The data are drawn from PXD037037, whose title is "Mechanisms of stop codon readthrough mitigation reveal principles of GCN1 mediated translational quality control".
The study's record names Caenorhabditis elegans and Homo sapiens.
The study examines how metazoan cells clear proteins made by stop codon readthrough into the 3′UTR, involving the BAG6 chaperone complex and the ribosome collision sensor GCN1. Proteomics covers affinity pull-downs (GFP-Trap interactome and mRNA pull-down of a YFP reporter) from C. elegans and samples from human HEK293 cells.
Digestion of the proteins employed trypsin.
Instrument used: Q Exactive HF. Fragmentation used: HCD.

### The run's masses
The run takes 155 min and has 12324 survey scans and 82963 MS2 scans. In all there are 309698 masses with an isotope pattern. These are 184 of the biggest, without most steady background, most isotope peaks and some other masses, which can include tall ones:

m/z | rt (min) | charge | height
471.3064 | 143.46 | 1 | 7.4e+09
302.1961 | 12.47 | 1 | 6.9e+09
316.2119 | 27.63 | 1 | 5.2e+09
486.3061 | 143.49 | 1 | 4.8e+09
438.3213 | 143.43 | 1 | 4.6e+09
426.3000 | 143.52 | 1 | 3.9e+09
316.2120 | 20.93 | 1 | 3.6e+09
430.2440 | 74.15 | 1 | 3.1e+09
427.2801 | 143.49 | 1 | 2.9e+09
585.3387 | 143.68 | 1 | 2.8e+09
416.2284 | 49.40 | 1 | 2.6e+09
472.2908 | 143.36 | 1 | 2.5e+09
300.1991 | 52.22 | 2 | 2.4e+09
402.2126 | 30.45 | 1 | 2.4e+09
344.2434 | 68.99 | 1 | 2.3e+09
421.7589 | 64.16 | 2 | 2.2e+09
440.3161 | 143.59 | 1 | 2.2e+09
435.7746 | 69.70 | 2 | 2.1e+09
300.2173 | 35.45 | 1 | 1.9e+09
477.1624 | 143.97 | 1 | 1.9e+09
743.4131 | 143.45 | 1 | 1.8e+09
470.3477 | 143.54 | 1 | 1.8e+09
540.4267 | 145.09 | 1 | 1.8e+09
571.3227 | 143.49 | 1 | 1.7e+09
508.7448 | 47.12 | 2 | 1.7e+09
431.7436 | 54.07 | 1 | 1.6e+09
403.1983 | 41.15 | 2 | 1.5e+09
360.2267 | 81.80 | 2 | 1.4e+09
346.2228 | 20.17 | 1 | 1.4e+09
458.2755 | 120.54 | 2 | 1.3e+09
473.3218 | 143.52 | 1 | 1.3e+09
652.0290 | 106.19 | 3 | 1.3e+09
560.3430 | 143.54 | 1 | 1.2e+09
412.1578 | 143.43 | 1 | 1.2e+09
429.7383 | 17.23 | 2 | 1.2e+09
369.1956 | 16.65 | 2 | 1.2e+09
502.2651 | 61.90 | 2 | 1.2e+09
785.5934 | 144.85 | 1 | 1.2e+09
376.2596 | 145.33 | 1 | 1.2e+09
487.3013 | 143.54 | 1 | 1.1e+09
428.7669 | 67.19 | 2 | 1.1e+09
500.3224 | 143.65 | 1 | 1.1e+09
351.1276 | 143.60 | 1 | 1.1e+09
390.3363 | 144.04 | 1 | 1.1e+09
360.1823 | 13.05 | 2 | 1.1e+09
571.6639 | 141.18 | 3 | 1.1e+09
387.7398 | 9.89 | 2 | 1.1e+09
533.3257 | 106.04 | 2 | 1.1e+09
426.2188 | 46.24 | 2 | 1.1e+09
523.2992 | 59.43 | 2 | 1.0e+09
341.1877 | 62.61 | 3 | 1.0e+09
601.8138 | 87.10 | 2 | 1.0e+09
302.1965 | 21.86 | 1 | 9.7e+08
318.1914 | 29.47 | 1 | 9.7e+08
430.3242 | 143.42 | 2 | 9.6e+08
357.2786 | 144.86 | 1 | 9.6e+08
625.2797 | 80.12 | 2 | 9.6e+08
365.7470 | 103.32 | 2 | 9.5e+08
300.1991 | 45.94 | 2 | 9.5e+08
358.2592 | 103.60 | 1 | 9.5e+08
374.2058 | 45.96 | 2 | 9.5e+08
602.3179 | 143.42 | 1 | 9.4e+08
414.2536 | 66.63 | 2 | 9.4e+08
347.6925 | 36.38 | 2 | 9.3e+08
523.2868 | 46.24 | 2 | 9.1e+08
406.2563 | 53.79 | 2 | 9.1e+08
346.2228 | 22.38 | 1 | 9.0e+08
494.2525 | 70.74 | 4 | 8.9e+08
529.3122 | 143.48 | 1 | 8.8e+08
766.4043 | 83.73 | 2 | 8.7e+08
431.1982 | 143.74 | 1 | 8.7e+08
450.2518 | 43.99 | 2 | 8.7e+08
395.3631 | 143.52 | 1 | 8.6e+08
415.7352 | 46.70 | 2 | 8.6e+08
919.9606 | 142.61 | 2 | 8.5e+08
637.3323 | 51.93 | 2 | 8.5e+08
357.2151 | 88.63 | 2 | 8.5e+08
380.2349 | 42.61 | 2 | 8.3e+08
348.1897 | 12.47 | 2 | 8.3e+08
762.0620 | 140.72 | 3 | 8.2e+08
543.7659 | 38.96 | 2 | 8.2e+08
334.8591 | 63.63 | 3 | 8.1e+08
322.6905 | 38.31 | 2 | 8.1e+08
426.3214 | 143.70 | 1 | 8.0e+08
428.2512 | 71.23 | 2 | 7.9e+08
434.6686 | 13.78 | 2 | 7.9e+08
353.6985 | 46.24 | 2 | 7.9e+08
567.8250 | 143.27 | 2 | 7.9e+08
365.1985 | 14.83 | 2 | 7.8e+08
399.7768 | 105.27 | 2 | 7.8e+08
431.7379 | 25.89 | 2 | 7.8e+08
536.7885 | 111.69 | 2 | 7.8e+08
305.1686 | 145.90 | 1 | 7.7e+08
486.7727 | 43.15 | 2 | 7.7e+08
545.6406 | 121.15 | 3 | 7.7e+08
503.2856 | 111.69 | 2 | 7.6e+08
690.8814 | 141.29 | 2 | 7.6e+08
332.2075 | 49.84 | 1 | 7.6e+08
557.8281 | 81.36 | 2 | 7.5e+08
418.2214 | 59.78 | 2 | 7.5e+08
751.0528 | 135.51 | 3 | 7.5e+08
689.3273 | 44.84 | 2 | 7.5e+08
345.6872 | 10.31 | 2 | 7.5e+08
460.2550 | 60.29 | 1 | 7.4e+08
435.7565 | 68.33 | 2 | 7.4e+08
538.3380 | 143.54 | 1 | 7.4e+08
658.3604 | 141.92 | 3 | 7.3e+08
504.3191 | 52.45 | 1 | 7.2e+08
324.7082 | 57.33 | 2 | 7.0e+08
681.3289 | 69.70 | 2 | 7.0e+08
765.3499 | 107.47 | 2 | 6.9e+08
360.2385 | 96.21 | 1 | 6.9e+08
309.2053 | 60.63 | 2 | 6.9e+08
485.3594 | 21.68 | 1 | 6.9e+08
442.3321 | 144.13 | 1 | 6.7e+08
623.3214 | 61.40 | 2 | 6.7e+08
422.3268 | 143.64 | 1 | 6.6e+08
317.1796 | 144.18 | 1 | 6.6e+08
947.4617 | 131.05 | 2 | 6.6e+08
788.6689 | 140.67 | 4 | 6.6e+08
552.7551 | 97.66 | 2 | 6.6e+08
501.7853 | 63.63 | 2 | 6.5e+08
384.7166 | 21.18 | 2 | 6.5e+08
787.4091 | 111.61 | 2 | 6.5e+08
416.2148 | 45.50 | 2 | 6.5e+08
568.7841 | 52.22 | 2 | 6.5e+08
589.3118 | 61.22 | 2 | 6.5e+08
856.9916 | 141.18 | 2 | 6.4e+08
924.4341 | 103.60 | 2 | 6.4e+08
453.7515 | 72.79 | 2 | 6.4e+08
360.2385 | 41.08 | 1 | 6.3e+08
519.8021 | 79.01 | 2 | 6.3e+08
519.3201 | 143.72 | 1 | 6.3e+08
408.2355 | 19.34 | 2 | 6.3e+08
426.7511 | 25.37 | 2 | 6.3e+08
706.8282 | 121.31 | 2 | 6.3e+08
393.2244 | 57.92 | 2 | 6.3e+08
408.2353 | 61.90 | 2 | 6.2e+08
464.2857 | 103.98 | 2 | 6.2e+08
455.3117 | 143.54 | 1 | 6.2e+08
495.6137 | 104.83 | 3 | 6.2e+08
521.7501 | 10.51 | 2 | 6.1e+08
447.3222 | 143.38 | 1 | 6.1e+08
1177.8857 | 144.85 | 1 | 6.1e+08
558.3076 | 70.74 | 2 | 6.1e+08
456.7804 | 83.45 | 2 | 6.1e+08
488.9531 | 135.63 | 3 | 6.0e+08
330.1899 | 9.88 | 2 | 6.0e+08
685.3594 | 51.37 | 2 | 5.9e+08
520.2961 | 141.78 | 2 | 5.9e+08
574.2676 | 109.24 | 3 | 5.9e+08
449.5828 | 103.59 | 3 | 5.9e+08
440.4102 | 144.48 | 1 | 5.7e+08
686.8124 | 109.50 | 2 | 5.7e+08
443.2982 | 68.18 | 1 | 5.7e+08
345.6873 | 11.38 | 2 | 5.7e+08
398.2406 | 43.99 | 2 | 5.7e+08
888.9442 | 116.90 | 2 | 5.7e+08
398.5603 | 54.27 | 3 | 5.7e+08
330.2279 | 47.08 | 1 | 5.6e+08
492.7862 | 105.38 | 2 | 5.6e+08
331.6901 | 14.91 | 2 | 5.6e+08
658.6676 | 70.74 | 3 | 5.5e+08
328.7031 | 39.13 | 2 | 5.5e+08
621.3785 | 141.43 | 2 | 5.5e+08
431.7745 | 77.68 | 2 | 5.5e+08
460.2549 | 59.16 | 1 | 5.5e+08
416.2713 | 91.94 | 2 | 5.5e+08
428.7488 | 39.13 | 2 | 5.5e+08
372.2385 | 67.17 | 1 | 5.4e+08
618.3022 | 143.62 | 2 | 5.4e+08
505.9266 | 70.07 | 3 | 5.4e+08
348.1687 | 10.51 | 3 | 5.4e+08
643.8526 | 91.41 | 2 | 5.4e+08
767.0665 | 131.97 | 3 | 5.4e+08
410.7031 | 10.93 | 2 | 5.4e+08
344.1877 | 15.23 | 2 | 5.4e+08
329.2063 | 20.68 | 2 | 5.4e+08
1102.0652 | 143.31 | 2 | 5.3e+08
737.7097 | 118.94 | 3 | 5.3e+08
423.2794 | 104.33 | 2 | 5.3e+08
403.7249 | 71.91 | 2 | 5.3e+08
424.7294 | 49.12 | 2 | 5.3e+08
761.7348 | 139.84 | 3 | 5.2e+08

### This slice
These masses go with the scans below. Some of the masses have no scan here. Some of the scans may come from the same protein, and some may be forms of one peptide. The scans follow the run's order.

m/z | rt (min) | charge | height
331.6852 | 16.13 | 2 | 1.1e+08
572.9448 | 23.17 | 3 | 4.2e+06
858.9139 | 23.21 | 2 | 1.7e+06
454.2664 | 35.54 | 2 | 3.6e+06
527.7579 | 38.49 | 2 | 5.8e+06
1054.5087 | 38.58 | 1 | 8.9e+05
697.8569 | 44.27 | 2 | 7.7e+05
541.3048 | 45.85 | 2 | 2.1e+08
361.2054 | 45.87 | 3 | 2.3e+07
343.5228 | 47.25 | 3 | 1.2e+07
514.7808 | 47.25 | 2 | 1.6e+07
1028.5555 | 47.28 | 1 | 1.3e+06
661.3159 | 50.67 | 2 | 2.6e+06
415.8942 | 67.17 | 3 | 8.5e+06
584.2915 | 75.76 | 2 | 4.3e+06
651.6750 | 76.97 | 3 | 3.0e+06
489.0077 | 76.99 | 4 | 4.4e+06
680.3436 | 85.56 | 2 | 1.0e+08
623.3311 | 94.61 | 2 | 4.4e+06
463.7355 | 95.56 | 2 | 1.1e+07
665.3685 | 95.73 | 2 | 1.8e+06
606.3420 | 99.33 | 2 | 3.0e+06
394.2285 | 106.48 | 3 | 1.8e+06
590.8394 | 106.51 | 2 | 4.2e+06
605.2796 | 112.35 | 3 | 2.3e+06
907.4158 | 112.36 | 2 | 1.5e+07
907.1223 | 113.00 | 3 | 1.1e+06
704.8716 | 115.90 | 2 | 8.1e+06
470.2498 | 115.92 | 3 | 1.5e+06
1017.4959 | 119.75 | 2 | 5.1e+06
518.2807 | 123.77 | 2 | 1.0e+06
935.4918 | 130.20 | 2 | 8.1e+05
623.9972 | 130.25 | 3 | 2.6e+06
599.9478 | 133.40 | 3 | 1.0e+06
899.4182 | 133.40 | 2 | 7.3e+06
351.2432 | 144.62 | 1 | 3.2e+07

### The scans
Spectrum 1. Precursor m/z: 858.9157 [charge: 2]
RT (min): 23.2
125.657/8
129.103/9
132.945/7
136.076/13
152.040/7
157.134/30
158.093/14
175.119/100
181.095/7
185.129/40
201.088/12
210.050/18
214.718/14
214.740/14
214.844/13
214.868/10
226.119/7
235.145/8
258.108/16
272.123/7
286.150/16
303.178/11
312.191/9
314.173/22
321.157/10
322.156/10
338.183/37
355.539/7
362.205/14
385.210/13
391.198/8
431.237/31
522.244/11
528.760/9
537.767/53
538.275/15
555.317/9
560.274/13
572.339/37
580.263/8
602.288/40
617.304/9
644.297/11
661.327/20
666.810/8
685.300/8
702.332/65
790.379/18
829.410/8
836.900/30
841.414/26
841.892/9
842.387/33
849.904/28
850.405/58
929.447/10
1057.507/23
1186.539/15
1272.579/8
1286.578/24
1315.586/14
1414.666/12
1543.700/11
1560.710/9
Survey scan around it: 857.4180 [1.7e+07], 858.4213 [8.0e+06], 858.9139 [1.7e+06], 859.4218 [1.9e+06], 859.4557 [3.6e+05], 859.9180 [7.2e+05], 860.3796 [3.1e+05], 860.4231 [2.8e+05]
Peak assignments: 175.119 (y1), 303.178 (y2), 431.237 (y3), 560.274 (y4), 661.327 (y5), 790.379 (y6), 537.767 (y8++), 602.288 (y9++), 666.810 (y10++), 702.332 (y11++), 185.129 (b2), 314.173 (b3), 385.210 (b4), 528.760 (b9++), 1286.578 (b11), 1414.666 (b12), 158.093 (y1-NH3), 286.150 (y2-NH3), 644.297 (y5-NH3), 929.447 (y7-NH3), 1057.507 (y8-NH3), 1186.539 (y9-NH3), 1315.586 (y10-NH3), 157.134 (a2), 849.904 (p-H2O++), 850.405 (p-NH3++), 201.088 (int AE), 258.108 (int EQ), 272.123 (int AEA)
Proposed peptide: LAEAEEQRETEQQR [0.99]
From: 3-dehydrosphinganine reductase (CELE_Y37E11AM.3, U4PBL3)

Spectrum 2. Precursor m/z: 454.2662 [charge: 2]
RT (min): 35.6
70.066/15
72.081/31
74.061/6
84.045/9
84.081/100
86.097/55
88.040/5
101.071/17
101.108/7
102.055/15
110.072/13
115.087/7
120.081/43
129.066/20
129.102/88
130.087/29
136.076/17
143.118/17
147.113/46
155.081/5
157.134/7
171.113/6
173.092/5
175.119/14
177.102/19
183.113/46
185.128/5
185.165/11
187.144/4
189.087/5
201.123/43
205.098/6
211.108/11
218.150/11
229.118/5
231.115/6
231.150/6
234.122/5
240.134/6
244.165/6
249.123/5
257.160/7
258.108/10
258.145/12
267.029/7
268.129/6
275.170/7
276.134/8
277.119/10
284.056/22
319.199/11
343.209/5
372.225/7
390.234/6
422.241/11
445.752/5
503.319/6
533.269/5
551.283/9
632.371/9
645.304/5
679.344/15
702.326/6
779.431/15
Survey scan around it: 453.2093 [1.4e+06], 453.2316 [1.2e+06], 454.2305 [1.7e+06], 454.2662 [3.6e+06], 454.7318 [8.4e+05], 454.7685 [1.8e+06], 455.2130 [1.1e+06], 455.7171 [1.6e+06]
Peak assignments: 147.113 (y1), 218.150 (y2), 319.199 (y3), 390.234 (y4), 503.319 (y5), 779.431 (y7), 129.102 (y1-H2O), 130.087 (y1-NH3), 201.123 (y2-NH3), 372.225 (y4-H2O), 101.108 (a1), 445.752 (p-NH3++), 74.061 (imm T), 84.045 (imm E-H2O), 84.081 (imm K-NH3), 86.097 (imm L/I), 102.055 (imm E), 120.081 (imm F)
Proposed peptide: KFEIATAK [0.99]
From: Delta-like protein (dsl-3, Q95Y10)

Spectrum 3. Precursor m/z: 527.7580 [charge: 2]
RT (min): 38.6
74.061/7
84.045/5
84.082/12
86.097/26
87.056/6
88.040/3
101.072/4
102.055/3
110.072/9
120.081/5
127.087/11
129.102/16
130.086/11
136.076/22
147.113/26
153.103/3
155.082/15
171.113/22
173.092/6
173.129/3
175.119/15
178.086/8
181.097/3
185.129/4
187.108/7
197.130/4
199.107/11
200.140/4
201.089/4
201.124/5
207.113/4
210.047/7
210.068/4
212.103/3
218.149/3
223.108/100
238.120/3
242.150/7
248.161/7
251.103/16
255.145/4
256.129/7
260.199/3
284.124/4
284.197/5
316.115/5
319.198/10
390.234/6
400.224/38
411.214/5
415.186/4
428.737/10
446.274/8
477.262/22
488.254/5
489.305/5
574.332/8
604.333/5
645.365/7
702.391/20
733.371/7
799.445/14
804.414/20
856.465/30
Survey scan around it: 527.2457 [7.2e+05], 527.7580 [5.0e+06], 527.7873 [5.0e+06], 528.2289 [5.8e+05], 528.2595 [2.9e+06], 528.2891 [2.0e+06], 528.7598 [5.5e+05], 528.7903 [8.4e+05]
Peak assignments: 147.113 (y1), 248.161 (y2), 319.198 (y3), 390.234 (y4), 489.305 (y5), 604.333 (y6), 733.371 (y7), 804.414 (y8), 251.103 (b2), 129.102 (y1-H2O), 130.086 (y1-NH3), 223.108 (a2), 242.150 (int VAA), 316.115 (int AED), 415.186 (int AEDV), 74.061 (imm T), 84.045 (imm E-H2O), 84.082 (imm K-NH3), 88.040 (imm D), 102.055 (imm E), 136.076 (imm Y)
Proposed peptide: SYAEDVAATK [0.99]
From: HMG (hmg-11, G5EEL9)

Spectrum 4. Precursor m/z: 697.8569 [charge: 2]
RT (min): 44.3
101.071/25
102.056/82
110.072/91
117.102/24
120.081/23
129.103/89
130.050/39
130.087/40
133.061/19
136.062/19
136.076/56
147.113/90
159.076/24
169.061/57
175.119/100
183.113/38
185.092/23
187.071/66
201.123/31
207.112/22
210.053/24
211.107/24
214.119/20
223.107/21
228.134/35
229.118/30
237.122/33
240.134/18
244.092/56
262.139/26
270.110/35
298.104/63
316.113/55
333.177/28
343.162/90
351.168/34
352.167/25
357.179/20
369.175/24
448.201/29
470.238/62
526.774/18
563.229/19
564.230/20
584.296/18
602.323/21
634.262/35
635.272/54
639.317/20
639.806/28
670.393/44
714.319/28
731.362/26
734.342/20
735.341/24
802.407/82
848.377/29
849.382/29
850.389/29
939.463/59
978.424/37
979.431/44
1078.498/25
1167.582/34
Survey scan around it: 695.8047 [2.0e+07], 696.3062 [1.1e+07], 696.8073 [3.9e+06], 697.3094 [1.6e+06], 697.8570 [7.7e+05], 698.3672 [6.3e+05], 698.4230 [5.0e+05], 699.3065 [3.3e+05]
Peak assignments: 175.119 (y1), 602.323 (y5), 731.362 (y6), 802.407 (y7), 939.463 (y8), 470.238 (y8++), 526.774 (y9++), 1167.582 (y10), 584.296 (y10++), 228.134 (b2), 343.162 (b3), 357.179 (y6-H2O++), 639.317 (y11-H2O++), 639.806 (y11-NH3++), 211.107 (b2-NH3), 101.071 (imm Q), 102.056 (imm E), 110.072 (imm H)
Proposed peptide: VQDLHAENEALR [0.99]
From: Golgin subfamily A conserved domain-containing protein (golg-2, Q19989)

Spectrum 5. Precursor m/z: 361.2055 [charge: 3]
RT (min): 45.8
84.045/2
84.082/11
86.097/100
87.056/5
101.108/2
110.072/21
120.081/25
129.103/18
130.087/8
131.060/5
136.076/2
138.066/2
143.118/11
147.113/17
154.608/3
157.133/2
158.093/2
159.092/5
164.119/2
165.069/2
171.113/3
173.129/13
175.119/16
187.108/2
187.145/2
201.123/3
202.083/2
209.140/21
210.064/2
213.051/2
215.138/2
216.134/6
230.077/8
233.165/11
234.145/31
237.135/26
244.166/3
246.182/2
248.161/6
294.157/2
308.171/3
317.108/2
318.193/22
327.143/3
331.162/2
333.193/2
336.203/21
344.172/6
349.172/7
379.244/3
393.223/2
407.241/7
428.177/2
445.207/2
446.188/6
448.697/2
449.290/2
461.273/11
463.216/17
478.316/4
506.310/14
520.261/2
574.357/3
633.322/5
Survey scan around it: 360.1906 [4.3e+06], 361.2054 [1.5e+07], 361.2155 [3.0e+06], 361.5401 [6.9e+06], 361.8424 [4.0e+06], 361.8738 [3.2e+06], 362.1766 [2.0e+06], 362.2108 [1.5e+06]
Peak assignments: 147.113 (y1), 234.145 (y2), 349.172 (y3), 463.216 (y4), 633.322 (y6), 237.135 (b2), 336.203 (b3), 449.290 (b4), 506.310 (b5), 129.103 (y1-H2O), 130.087 (y1-NH3), 216.134 (y2-H2O), 331.162 (y3-H2O), 445.207 (y4-H2O), 446.188 (y4-NH3), 318.193 (b3-H2O), 209.140 (a2), 478.316 (a5), 143.118 (int LG-CO), 171.113 (int LG), 202.083 (int ND-CO), 230.077 (int ND), 317.108 (int NDS), 84.082 (imm K-NH3), 86.097 (imm L/I), 87.056 (imm N), 101.108 (imm K), 110.072 (imm H)
Proposed peptide: HVVLGINDSK [0.99]
From: Nucleolar protein 56 (nol-56, Q21276)

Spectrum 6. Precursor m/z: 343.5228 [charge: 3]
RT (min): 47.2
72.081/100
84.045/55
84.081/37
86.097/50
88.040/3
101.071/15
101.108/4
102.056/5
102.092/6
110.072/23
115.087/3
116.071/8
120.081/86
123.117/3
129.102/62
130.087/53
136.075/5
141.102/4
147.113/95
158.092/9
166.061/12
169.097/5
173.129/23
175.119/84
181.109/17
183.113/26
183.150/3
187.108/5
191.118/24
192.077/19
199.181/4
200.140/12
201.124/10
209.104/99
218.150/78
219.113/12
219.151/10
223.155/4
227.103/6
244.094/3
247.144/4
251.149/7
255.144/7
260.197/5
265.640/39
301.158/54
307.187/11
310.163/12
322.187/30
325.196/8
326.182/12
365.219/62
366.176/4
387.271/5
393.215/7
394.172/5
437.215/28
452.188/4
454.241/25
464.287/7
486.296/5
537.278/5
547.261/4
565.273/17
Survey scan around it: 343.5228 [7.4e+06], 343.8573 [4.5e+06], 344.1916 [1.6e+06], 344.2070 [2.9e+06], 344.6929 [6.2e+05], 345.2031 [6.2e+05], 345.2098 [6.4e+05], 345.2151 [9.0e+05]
Peak assignments: 147.113 (y1), 218.150 (y2), 365.219 (y3), 183.113 (y3++), 464.287 (y4), 209.104 (b2), 322.187 (b3), 437.215 (b4), 219.113 (b4++), 565.273 (b5), 129.102 (y1-H2O), 130.087 (y1-NH3), 200.140 (y2-H2O), 201.124 (y2-NH3), 547.261 (b5-H2O), 181.109 (a2), 537.278 (a5), 219.151 (int VF-CO), 223.155 (int HI-CO), 244.094 (int DQ), 247.144 (int VF), 251.149 (int HI), 366.176 (int HID), 72.081 (imm V), 84.045 (imm Q-NH3), 84.081 (imm K-NH3), 86.097 (imm L/I), 88.040 (imm D), 101.071 (imm Q), 101.108 (imm K), 110.072 (imm H), 120.081 (imm F)
Proposed peptide: AHIDQVFAK [0.99]
From: Adenylate kinase (let-754, P34346)

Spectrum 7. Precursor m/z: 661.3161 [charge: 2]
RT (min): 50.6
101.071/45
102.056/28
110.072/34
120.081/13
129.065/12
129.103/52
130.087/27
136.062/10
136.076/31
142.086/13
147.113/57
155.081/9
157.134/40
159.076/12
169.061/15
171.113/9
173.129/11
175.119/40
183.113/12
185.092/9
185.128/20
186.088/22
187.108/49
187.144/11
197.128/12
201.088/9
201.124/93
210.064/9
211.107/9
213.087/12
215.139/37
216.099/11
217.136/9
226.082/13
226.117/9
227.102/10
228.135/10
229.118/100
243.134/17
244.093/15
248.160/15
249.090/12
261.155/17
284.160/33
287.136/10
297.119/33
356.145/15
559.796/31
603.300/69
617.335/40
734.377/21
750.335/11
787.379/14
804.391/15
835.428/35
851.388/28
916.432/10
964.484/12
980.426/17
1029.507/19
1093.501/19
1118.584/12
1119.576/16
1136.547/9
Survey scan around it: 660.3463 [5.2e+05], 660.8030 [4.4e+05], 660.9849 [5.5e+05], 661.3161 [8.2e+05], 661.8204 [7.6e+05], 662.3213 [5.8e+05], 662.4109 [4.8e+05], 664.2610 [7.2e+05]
Peak assignments: 147.113 (y1), 248.160 (y2), 603.300 (y5), 750.335 (y6), 851.388 (y7), 980.426 (y8), 1093.501 (y9), 229.118 (b2), 129.103 (y1-H2O), 130.087 (y1-NH3), 787.379 (y7-CH4SO), 916.432 (y8-CH4SO), 1029.507 (y9-CH4SO), 211.107 (b2-H2O), 201.124 (a2), 356.145 (int PEE), 102.056 (imm E)
Proposed peptide: VELETM[Oxidation]PEETK [0.99]
From: 3-dehydrosphinganine reductase (CELE_Y37E11AM.3, U4PBL3)

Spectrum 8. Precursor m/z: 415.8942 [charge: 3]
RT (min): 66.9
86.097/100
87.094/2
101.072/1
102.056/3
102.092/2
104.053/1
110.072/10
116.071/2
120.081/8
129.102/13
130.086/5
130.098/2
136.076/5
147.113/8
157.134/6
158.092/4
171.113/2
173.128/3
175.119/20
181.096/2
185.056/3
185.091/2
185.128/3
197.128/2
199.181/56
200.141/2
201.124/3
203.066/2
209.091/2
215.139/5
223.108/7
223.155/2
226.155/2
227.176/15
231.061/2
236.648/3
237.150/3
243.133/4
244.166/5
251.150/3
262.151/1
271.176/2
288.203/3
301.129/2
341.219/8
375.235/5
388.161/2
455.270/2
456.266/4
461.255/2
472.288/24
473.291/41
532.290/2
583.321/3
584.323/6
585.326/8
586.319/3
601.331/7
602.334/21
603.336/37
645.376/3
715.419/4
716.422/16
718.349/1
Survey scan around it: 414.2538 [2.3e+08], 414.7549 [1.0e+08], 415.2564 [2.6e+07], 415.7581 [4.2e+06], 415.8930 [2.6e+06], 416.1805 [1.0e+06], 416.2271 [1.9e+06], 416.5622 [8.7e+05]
Peak assignments: 147.113 (y1), 244.166 (y2), 341.219 (y3), 171.113 (y3++), 388.161 (b3), 129.102 (y1-H2O), 130.086 (y1-NH3), 226.155 (y2-H2O), 223.108 (a2), 86.097 (imm L/I), 102.056 (imm E), 110.072 (imm H), 120.081 (imm F), 136.076 (imm Y)
Proposed peptide: SYHLEFKPPK [0.80]
From: Adenylate kinase (let-754, P34346), if the peptide is right

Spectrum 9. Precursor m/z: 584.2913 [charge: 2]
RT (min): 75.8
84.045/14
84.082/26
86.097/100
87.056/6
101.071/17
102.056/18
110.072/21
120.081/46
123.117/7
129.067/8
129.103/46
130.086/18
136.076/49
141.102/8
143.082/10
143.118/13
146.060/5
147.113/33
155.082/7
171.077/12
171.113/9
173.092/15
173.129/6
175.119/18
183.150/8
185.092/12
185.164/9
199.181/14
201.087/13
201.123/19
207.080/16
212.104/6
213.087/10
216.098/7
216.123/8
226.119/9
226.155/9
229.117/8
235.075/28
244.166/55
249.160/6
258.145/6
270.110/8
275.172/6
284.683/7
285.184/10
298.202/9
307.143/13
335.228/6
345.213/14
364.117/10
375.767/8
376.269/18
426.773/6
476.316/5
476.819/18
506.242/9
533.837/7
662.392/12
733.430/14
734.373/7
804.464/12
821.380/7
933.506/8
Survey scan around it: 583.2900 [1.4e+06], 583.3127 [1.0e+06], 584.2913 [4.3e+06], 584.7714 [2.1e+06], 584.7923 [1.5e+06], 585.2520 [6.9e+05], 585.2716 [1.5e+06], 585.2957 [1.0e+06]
Peak assignments: 147.113 (y1), 244.166 (y2), 345.213 (y3), 662.392 (y6), 733.430 (y7), 804.464 (y8), 933.506 (y9), 235.075 (b2), 364.117 (b3), 129.103 (y1-H2O), 130.086 (y1-NH3), 226.155 (y2-H2O), 171.077 (b2-CH4SO), 207.080 (a2), 84.045 (imm E-H2O), 84.082 (imm K-NH3), 86.097 (imm L/I), 102.056 (imm E), 120.081 (imm F)
Proposed peptide: M[Oxidation]SEAAGLFTPK [0.99]
From: 3-dehydrosphinganine reductase (CELE_Y37E11AM.3, U4PBL3)

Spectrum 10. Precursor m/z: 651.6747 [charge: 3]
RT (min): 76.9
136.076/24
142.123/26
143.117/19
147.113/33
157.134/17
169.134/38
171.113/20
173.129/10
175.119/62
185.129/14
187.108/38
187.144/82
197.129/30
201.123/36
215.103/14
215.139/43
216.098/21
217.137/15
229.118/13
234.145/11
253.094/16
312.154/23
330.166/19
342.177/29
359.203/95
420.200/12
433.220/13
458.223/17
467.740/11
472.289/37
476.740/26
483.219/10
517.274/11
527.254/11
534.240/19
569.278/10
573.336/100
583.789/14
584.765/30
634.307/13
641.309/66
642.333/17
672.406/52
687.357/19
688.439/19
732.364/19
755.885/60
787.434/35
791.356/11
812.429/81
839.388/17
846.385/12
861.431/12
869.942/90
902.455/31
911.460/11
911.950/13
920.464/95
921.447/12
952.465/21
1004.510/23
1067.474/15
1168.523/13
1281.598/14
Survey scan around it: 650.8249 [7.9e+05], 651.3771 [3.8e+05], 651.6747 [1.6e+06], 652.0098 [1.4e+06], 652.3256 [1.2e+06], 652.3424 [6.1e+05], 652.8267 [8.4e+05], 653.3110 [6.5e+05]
Peak assignments: 175.119 (y1), 359.203 (y3), 472.289 (y4), 573.336 (y5), 672.406 (y6), 787.434 (y7), 902.455 (y8), 687.357 (y12++), 755.885 (y13++), 812.429 (y14++), 869.942 (y15++), 920.464 (y16++), 215.139 (b2), 330.166 (b3), 476.740 (b8++), 583.789 (b10++), 1281.598 (b11), 641.309 (b11++), 342.177 (y3-NH3), 861.431 (y15-NH3++), 911.460 (y16-H2O++), 911.950 (y16-NH3++), 197.129 (b2-H2O), 312.154 (b3-H2O), 467.740 (b8-H2O++), 517.274 (b9-H2O++), 732.364 (b13-H2O++), 187.144 (a2), 173.129 (int VT-CO), 187.108 (int SV), 201.123 (int VT), 215.103 (int VD), 229.118 (int DL)
Proposed peptide: ITDLHRESVDDVTIPSR [0.99]
From: Isoleucine--tRNA ligase, cytoplasmic (iars-1, Q21926)

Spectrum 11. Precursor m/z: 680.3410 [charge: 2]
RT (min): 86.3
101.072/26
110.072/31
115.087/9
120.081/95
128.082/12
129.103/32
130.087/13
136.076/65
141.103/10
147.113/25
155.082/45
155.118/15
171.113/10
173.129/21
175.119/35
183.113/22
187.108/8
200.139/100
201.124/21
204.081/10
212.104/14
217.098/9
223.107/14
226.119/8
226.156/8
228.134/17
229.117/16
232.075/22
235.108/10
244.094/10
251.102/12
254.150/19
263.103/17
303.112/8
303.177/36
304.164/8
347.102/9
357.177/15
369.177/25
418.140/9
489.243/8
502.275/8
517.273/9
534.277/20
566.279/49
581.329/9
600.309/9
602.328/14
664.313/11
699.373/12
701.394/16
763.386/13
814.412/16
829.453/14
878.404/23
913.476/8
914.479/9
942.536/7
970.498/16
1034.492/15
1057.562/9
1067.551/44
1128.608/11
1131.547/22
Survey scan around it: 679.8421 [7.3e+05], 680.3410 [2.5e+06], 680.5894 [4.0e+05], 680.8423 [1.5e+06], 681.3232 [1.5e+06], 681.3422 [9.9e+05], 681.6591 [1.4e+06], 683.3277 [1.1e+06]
Peak assignments: 175.119 (y1), 303.177 (y2), 489.243 (y4), 602.328 (y5), 701.394 (y6), 829.453 (y7), 942.536 (y8), 1057.562 (y9), 1128.608 (y10), 232.075 (b2), 303.112 (b3), 418.140 (b4), 204.081 (a2), 101.072 (imm Q)
Proposed peptide: AC[Carbamidomethyl]ADLQVLADQR [0.99]
From: 3-dehydrosphinganine reductase (CELE_Y37E11AM.3, U4PBL3)
Looks chimeric with: NIPGVDVM[Oxidation]NVER [z=2] - 228.134 (b2), 304.164 (y2), 517.273 (y4), 664.313 (y5), 878.404 (y7), 1034.492 (y9), 1131.547 (y10)

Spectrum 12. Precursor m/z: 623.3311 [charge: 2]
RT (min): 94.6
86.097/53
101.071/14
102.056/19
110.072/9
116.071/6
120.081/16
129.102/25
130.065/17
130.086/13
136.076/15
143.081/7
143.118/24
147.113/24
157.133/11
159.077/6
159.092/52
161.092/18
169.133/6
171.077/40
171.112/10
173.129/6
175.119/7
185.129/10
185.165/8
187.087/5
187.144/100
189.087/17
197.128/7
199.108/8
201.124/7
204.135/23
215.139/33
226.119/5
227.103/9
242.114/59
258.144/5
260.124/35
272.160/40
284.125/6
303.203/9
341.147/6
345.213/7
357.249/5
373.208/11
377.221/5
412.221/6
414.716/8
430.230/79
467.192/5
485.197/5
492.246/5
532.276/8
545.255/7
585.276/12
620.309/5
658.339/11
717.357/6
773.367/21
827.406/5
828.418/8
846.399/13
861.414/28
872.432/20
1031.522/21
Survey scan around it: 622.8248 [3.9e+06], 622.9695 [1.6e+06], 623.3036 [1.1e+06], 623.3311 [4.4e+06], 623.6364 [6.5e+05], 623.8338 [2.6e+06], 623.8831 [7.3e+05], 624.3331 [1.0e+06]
Peak assignments: 147.113 (y1), 377.221 (y3), 492.246 (y4), 620.309 (y5), 717.357 (y6), 861.414 (y8), 1031.522 (y10), 215.139 (b2), 272.160 (b3), 129.102 (y1-H2O), 130.086 (y1-NH3), 197.128 (b2-H2O), 187.144 (a2), 242.114 (int SGP), 258.144 (int GIS), 341.147 (int PQD), 86.097 (imm L/I), 101.071 (imm Q)
Proposed peptide: TLGISGPQDVMK [0.99]
From: Isoleucine--tRNA ligase, cytoplasmic (iars-1, Q21926)
Looks chimeric with: TSALVDLDPEGK [z=2] - 189.087 (b2), 204.135 (y2), 260.124 (b3), 373.208 (b4), 430.230 (y4), 545.255 (y5), 658.339 (y6), 773.367 (y7), 872.432 (y8)

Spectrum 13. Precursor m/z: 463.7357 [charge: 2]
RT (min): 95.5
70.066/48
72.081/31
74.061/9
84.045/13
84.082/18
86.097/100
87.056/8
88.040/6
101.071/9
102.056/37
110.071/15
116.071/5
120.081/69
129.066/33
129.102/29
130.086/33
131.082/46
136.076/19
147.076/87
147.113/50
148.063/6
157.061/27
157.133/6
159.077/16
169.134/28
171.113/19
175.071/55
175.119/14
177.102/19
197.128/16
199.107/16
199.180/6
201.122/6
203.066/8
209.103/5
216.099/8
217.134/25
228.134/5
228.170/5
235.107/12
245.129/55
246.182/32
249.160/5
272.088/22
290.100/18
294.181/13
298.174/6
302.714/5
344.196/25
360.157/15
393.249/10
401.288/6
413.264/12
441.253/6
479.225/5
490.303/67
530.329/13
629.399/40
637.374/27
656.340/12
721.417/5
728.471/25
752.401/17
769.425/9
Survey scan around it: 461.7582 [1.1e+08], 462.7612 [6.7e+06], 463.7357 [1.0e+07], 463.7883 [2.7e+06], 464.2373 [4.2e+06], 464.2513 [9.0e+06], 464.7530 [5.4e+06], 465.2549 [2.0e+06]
Peak assignments: 147.113 (y1), 246.182 (y2), 393.249 (y3), 490.303 (y4), 637.374 (y5), 752.401 (y6), 175.071 (b2), 290.100 (b3), 129.102 (y1-H2O), 130.086 (y1-NH3), 228.170 (y2-H2O), 157.061 (b2-H2O), 272.088 (b3-H2O), 147.076 (a2), 203.066 (int SD), 217.134 (int FP-CO), 245.129 (int FP), 344.196 (int PFV), 360.157 (int DFP), 70.066 (imm P), 72.081 (imm V), 84.082 (imm K-NH3), 88.040 (imm D), 120.081 (imm F)
Proposed peptide: SSDFPFVK [0.99]
From: Vesicle-fusing ATPase (nsf-1, Q94392)
Looks chimeric with: TPVVELIR [z=2] - 175.119 (y1), 199.107 (b2), 298.174 (b3), 401.288 (y3), 530.329 (y4), 629.399 (y5), 728.471 (y6)

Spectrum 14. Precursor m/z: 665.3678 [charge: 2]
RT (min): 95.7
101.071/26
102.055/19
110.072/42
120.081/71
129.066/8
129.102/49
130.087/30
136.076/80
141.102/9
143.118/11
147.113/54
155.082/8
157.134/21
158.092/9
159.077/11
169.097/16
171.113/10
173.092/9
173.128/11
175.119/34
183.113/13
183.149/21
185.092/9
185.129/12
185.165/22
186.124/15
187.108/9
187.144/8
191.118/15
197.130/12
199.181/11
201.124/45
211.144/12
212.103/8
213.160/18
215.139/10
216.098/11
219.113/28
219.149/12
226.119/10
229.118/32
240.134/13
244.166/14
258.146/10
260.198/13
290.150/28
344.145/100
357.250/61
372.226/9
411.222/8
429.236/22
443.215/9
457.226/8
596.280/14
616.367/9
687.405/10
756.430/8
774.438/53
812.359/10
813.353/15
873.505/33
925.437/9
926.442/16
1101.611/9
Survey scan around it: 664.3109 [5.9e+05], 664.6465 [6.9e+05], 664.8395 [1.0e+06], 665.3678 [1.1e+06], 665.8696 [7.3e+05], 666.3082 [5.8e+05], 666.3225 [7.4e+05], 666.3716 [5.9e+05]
Peak assignments: 147.113 (y1), 260.198 (y2), 357.250 (y3), 616.367 (y6), 687.405 (y7), 774.438 (y8), 873.505 (y9), 1101.611 (y11), 229.118 (b2), 344.145 (b3), 457.226 (b4), 129.102 (y1-H2O), 130.087 (y1-NH3), 756.430 (y8-H2O), 201.124 (a2), 429.236 (a4), 240.134 (int VSA-H2O), 258.146 (int VSA), 443.215 (int N[Deamidated]DIV)
Proposed peptide: LN[Deamidated]DIVSATGTPIK [0.98]
From: Isoleucine--tRNA ligase, cytoplasmic (iars-1, Q21926)

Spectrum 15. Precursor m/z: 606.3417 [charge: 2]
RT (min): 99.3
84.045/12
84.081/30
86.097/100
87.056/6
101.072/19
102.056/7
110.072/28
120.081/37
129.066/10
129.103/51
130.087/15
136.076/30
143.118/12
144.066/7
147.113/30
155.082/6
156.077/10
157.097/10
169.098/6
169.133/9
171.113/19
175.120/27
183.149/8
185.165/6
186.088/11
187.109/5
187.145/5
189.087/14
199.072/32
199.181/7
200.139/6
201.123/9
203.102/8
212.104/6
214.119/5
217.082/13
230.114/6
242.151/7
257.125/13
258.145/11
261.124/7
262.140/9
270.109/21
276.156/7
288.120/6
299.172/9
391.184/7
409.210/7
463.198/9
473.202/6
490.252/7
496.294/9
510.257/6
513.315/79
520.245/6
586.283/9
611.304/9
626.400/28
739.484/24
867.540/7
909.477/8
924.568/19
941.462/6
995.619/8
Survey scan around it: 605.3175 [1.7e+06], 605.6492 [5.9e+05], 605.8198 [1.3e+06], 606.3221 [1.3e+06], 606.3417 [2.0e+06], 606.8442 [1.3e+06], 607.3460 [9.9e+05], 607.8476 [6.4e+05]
Peak assignments: 175.120 (y1), 513.315 (y4), 626.400 (y5), 739.484 (y6), 867.540 (y7), 924.568 (y8), 217.082 (b2), 288.120 (b3), 473.202 (b5), 586.283 (b6), 496.294 (y4-NH3), 199.072 (b2-H2O), 270.109 (b3-H2O), 189.087 (a2), 129.066 (int AG), 186.088 (int GQ), 212.104 (int TAG-H2O), 230.114 (int TAG), 242.151 (int QL), 257.125 (int AGQ), 299.172 (int GQL), 84.045 (imm Q-NH3), 86.097 (imm L/I), 101.072 (imm Q)
Proposed peptide: DTAGQLIPLQR [0.99]
From: E3 ubiquitin-protein ligase UBR5 (ubr-5, G5EDT9)

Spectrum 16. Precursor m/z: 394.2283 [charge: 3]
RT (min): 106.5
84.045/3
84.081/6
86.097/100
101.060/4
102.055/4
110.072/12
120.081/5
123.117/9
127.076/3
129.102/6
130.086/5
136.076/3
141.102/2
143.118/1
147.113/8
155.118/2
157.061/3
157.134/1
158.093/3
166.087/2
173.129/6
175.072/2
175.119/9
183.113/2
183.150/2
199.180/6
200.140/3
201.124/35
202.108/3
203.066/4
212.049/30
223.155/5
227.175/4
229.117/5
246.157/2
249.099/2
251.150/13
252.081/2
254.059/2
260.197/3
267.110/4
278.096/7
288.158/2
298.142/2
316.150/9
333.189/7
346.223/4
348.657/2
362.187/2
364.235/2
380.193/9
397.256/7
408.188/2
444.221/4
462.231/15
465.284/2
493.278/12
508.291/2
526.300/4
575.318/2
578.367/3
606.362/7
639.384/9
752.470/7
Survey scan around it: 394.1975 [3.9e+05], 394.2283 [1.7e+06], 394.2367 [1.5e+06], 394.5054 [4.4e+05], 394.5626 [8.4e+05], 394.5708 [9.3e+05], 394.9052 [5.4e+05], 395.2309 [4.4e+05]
Peak assignments: 175.119 (y1), 246.157 (y2), 333.189 (y3), 462.231 (y4), 575.318 (y5), 288.158 (y5++), 251.150 (b2), 364.235 (b3), 493.278 (b4), 606.362 (b5), 158.093 (y1-NH3), 444.221 (y4-H2O), 346.223 (b3-H2O), 223.155 (a2), 465.284 (a4), 578.367 (a5), 199.180 (int LL-CO), 227.175 (int LL), 84.045 (imm E-H2O), 86.097 (imm L/I), 102.055 (imm E), 110.072 (imm H)
Proposed peptide: HLLELIESAR [0.99]
From: Vesicle-fusing ATPase (nsf-1, Q94392)

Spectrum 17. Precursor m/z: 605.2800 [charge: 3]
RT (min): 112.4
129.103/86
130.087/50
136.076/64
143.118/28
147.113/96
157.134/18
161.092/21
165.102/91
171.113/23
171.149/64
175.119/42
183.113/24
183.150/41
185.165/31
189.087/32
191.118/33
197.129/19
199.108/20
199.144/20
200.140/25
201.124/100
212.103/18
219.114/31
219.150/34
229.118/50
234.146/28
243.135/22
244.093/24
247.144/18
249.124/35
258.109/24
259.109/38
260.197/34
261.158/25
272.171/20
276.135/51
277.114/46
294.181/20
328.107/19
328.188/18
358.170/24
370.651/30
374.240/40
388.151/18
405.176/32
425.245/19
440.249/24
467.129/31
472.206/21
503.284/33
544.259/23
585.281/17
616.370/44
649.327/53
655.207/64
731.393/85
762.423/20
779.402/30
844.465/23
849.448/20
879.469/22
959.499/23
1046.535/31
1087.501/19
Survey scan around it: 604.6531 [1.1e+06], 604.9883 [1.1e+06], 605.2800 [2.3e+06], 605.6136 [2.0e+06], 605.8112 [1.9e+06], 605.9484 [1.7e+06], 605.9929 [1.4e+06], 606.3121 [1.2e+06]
Peak assignments: 147.113 (y1), 260.197 (y2), 374.240 (y3), 503.284 (y4), 616.370 (y5), 731.393 (y6), 959.499 (y8), 1046.535 (y9), 189.087 (b2), 655.207 (b6), 129.103 (y1-H2O), 130.087 (y1-NH3), 161.092 (a2), 467.129 (int M[Oxidation]GM[Oxidation]D), 472.206 (int DLEN)
Proposed peptide: TSM[Oxidation]GM[Oxidation]DISDLDLENIK [0.99]
From: Nucleolar protein 56 (nol-56, Q21276)

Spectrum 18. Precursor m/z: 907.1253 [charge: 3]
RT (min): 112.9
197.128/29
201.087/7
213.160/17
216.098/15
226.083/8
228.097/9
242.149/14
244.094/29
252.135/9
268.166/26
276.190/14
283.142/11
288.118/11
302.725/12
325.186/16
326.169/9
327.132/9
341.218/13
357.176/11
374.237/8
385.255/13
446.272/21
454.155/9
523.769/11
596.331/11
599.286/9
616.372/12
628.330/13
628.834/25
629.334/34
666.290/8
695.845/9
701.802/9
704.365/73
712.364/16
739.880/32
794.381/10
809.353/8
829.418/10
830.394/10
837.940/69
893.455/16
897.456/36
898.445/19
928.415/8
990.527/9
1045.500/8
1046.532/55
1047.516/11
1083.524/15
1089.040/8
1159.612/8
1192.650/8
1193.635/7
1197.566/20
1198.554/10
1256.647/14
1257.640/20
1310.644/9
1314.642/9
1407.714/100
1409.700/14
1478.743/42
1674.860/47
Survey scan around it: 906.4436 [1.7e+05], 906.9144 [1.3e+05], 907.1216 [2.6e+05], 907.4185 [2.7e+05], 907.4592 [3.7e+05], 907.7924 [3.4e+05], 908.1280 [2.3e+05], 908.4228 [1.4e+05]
Peak assignments: 446.272 (y4), 712.364 (y6), 897.456 (y8), 1083.524 (y9), 1197.566 (y10), 599.286 (y10++), 1310.644 (y11), 1407.714 (y12), 704.365 (y12++), 1478.743 (y13), 739.880 (y13++), 1674.860 (y15), 837.940 (y15++), 1089.040 (y20++), 213.160 (b2), 341.218 (b3), 830.394 (b8), 1045.500 (b10), 1409.700 (b14), 695.845 (y12-NH3++), 829.418 (y15-NH3++), 893.455 (y16-NH3++), 197.128 (int PV), 201.087 (int AE), 216.098 (int SQ), 242.149 (int LQ), 244.094 (int QD), 268.166 (int PVA), 288.118 (int SAE), 325.186 (int QPV), 357.176 (int LQD)
Proposed peptide: VLQDSSAESQPVAPLNWGQHEGTLR [0.99]
From: E3 ubiquitin-protein ligase UBR5 (ubr-5, G5EDT9)

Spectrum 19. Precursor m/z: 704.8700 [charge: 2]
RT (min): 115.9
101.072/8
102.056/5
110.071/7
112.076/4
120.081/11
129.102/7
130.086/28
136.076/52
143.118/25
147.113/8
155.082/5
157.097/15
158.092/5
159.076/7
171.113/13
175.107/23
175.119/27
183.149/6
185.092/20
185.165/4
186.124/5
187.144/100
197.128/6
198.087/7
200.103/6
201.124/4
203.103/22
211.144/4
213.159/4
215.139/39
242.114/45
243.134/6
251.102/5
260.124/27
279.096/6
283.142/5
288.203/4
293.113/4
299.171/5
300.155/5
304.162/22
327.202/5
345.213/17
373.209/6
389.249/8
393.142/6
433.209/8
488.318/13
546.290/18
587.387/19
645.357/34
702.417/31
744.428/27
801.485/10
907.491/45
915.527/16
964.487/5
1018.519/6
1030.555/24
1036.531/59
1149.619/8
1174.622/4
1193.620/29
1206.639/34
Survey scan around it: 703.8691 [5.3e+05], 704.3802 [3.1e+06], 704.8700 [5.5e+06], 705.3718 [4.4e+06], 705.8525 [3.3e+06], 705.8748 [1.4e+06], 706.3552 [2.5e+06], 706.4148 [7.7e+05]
Peak assignments: 175.119 (y1), 304.162 (y2), 433.209 (y3), 546.290 (y4), 645.357 (y5), 744.428 (y6), 907.491 (y7), 1036.531 (y8), 1149.619 (y9), 1206.639 (y10), 203.103 (b2), 260.124 (b3), 373.209 (b4), 158.092 (y1-NH3), 1018.519 (y8-H2O), 185.092 (b2-H2O), 242.114 (b3-H2O), 175.107 (a2), 345.213 (a4), 143.118 (int GI-CO), 159.076 (int TG), 171.113 (int GI), 185.165 (int VL-CO), 213.159 (int VL), 215.139 (int IE-CO), 243.134 (int IE), 293.113 (int EY), 300.155 (int GIE), 102.056 (imm E), 136.076 (imm Y)
Proposed peptide: TTGIEYVVLEER [0.99]
From: Isoleucine--tRNA ligase, cytoplasmic (iars-1, Q21926)

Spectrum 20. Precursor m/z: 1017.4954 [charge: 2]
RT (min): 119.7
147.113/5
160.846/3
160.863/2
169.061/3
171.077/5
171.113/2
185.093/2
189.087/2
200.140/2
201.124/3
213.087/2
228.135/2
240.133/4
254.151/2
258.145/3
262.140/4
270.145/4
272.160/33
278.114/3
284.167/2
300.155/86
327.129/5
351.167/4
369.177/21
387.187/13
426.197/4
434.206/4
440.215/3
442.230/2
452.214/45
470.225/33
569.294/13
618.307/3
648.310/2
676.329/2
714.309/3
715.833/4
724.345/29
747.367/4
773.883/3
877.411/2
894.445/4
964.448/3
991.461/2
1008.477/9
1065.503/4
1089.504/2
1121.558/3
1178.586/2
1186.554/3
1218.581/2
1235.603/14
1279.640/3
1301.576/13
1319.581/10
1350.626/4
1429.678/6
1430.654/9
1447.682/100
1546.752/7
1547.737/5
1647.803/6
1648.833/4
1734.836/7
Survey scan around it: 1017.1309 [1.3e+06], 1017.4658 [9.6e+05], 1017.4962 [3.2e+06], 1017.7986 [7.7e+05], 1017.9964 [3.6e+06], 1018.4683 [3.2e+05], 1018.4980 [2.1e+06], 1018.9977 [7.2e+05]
Peak assignments: 147.113 (y1), 262.140 (y2), 676.329 (y5), 747.367 (y6), 894.445 (y7), 1008.477 (y8), 1121.558 (y9), 1235.603 (y10), 618.307 (y10++), 1350.626 (y11), 1447.682 (y12), 724.345 (y12++), 1546.752 (y13), 773.883 (y13++), 1647.803 (y14), 1734.836 (y15), 300.155 (b3), 387.187 (b4), 877.411 (y7-NH3), 991.461 (y8-NH3), 1218.581 (y10-NH3), 1429.678 (y12-H2O), 1430.654 (y12-NH3), 715.833 (y12-NH3++), 169.061 (b2-H2O), 369.177 (b4-H2O), 470.225 (b5-H2O), 569.294 (b6-H2O), 272.160 (a3), 171.077 (int ST-H2O), 171.113 (int GL), 185.093 (int PD-CO), 189.087 (int ST), 200.140 (int NI-CO), 201.124 (int LS), 213.087 (int PD), 228.135 (int NI), 240.133 (int GLS-H2O), 258.145 (int GLS), 327.129 (int PDN), 426.197 (int VPDN), 440.215 (int PDNI)
Proposed peptide: [Acetyl]-SGLSTVPDNINFAREEDK [0.99]
From: Isoleucine--tRNA ligase, cytoplasmic (iars-1, Q21926)

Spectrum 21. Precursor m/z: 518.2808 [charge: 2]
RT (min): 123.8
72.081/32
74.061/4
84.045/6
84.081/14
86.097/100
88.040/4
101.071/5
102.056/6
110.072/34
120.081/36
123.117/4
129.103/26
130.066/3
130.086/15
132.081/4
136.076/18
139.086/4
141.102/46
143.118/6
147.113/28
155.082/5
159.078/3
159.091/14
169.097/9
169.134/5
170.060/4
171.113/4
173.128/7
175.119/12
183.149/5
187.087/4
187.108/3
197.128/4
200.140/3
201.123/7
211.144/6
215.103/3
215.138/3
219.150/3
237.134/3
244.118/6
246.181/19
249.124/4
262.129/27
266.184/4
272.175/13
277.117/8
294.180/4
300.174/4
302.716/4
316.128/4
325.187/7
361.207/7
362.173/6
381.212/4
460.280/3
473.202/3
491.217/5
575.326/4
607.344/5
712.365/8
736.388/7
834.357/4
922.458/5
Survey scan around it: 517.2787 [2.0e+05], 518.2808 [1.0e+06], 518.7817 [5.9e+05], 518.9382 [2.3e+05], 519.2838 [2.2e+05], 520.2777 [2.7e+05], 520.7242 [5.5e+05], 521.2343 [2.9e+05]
Peak assignments: 147.113 (y1), 246.181 (y2), 361.207 (y3), 460.280 (y4), 607.344 (y5), 736.388 (y6), 922.458 (y7), 300.174 (b2), 129.103 (y1-H2O), 130.086 (y1-NH3), 272.175 (a2), 187.108 (int VD-CO), 215.103 (int VD), 249.124 (int EF-CO), 277.117 (int EF), 316.128 (int WE), 362.173 (int FVD), 491.217 (int EFVD), 72.081 (imm V), 84.045 (imm E-H2O), 84.081 (imm K-NH3), 86.097 (imm L/I), 88.040 (imm D), 102.056 (imm E), 120.081 (imm F), 159.091 (imm W)
Proposed peptide: IWEFVDVK [0.99]
From: Nucleolar protein 9 (CELE_ZK792.5, Q23591)

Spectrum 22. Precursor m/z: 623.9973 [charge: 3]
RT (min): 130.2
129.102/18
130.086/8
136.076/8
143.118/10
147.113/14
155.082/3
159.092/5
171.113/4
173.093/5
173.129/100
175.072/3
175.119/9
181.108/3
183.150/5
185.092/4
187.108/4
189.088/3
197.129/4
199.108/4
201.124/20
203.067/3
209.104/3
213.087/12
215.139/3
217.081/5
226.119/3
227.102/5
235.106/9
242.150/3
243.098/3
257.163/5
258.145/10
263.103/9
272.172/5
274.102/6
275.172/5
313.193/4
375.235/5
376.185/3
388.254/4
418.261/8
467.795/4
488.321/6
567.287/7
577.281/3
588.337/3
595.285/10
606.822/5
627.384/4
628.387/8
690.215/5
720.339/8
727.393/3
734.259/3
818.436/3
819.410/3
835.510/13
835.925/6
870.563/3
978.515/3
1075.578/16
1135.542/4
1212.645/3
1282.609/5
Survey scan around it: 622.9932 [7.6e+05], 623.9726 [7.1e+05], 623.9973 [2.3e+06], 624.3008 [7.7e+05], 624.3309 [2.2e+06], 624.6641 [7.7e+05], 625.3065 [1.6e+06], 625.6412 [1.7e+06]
Peak assignments: 147.113 (y1), 275.172 (y2), 388.254 (y3), 978.515 (y8), 1075.578 (y9), 1212.645 (y10), 606.822 (y10++), 727.393 (y13++), 201.124 (b2), 129.102 (y1-H2O), 130.086 (y1-NH3), 257.163 (y2-H2O), 258.145 (y2-NH3), 173.129 (a2), 242.150 (int GLA), 274.102 (int SEG)
Proposed peptide: SISEGLAHPDLTNFLQK [0.99]
From: Nucleolar protein 56 (nol-56, Q21276)

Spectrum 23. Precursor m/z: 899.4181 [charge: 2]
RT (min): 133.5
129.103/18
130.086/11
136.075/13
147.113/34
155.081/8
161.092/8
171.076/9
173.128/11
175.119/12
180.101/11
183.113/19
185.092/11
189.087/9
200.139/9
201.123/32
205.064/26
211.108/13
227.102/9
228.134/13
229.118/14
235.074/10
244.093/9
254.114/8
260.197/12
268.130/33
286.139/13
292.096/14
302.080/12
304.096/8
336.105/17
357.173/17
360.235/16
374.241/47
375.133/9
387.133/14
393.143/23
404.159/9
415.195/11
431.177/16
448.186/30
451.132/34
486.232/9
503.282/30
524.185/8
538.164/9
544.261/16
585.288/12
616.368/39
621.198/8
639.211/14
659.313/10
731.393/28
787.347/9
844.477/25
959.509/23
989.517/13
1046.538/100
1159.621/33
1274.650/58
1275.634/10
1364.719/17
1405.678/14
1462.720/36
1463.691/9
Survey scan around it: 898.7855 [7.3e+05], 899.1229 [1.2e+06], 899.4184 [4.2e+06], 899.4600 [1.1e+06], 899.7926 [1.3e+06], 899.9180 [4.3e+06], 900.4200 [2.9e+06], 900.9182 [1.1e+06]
Compared with scan 17, the neutral mass is about 16.00 Da lighter. The peaks in common include that scan's y1, y2, y3, y4, y5, y6, y8 and y9. Moved by the same mass: scan 17's b6 to 639.211.
Peak assignments: 147.113 (y1), 260.197 (y2), 374.241 (y3), 503.282 (y4), 616.368 (y5), 731.393 (y6), 844.477 (y7), 959.509 (y8), 1046.538 (y9), 1159.621 (y10), 1274.650 (y11), 1405.678 (y12), 1462.720 (y13), 189.087 (b2), 393.143 (b4), 524.185 (b5), 639.211 (b6), 129.103 (y1-H2O), 130.086 (y1-NH3), 171.076 (b2-H2O), 375.133 (b4-H2O), 621.198 (b6-H2O), 161.092 (a2), 173.128 (int IS-CO), 183.113 (int IS-H2O), 200.139 (int NI-CO), 201.123 (int IS), 205.064 (int M[Oxidation]G), 228.134 (int NI), 229.118 (int DI), 235.074 (int SM[Oxidation]), 244.093 (int EN), 292.096 (int SM[Oxidation]G), 304.096 (int GMD), 336.105 (int M[Oxidation]GM), 431.177 (int DISD), 451.132 (int M[Oxidation]GMD)
Proposed peptide: TSM[Oxidation]GMDISDLDLENIK [0.99]
From: Nucleolar protein 56 (nol-56, Q21276)

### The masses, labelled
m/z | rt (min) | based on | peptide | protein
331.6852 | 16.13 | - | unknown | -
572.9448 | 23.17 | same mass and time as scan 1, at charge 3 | LAEAEEQRETEQQR | 3-dehydrosphinganine reductase (U4PBL3)
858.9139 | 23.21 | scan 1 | LAEAEEQRETEQQR | 3-dehydrosphinganine reductase (U4PBL3)
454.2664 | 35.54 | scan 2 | KFEIATAK | dsl-3
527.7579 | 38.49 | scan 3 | SYAEDVAATK | hmg-11
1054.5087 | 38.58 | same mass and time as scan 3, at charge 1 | SYAEDVAATK | hmg-11
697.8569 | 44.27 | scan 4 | VQDLHAENEALR | golg-2
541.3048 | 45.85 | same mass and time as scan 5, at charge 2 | HVVLGINDSK | nol-56
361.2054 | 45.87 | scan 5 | HVVLGINDSK | nol-56
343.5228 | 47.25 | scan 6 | AHIDQVFAK | let-754
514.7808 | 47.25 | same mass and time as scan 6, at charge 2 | AHIDQVFAK | let-754
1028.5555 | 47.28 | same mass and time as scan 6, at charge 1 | AHIDQVFAK | let-754
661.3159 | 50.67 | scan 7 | VELETM[Oxidation]PEETK | 3-dehydrosphinganine reductase (U4PBL3)
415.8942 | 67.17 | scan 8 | SYHLEFKPPK (uncertain) | let-754, if the peptide is right
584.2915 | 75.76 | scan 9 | M[Oxidation]SEAAGLFTPK | 3-dehydrosphinganine reductase (U4PBL3)
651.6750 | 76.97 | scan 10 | ITDLHRESVDDVTIPSR | iars-1
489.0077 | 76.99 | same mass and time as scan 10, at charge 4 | ITDLHRESVDDVTIPSR | iars-1
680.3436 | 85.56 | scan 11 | AC[Carbamidomethyl]ADLQVLADQR | 3-dehydrosphinganine reductase (U4PBL3)
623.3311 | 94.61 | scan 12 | TLGISGPQDVMK | iars-1
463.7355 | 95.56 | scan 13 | SSDFPFVK | nsf-1
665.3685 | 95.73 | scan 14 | LN[Deamidated]DIVSATGTPIK | iars-1
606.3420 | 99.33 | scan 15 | DTAGQLIPLQR | ubr-5
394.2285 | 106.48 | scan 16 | HLLELIESAR | nsf-1
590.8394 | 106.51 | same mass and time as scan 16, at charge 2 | HLLELIESAR | nsf-1
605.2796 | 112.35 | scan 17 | TSM[Oxidation]GM[Oxidation]DISDLDLENIK | nol-56
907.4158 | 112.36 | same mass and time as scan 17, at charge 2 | TSM[Oxidation]GM[Oxidation]DISDLDLENIK | nol-56
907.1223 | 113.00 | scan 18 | VLQDSSAESQPVAPLNWGQHEGTLR | ubr-5
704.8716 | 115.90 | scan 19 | TTGIEYVVLEER | iars-1
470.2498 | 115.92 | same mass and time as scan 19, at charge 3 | TTGIEYVVLEER | iars-1
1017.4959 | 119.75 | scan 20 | [Acetyl]-SGLSTVPDNINFAREEDK | iars-1
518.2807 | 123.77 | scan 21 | IWEFVDVK | Nucleolar protein 9 (Q23591)
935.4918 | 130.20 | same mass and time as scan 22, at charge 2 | SISEGLAHPDLTNFLQK | nol-56
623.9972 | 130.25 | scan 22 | SISEGLAHPDLTNFLQK | nol-56
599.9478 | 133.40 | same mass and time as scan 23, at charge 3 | TSM[Oxidation]GMDISDLDLENIK | nol-56
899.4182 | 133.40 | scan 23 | TSM[Oxidation]GMDISDLDLENIK | nol-56
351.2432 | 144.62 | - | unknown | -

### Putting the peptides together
- Scans 1, 7, 9 and 11: 4 peptides of 3-dehydrosphinganine reductase (CELE_Y37E11AM.3, U4PBL3). These scans cover residues 78-89, 234-244, 246-256 and 331-344 of its 347 residues.
- Scans 5, 17, 22 and 23: 3 peptides of Nucleolar protein 56 (nol-56, Q21276). These scans cover residues 68-84, 92-101 and 256-271 of its 486 residues.
- Scans 10, 12, 14, 19 and 20: 5 peptides of Isoleucine--tRNA ligase, cytoplasmic (iars-1, Q21926). These scans cover residues 2-19, 101-112, 253-264, 496-512 and 1022-1034 of its 1141 residues.
- Scans 13 and 16: 2 peptides of Vesicle-fusing ATPase (nsf-1, Q94392). These scans cover residues 636-643 and 791-800 of its 824 residues.
- Scans 15 and 18: 2 peptides of E3 ubiquitin-protein ligase UBR5 (ubr-5, G5EDT9). These scans cover residues 829-839 and 2539-2563 of its 2944 residues.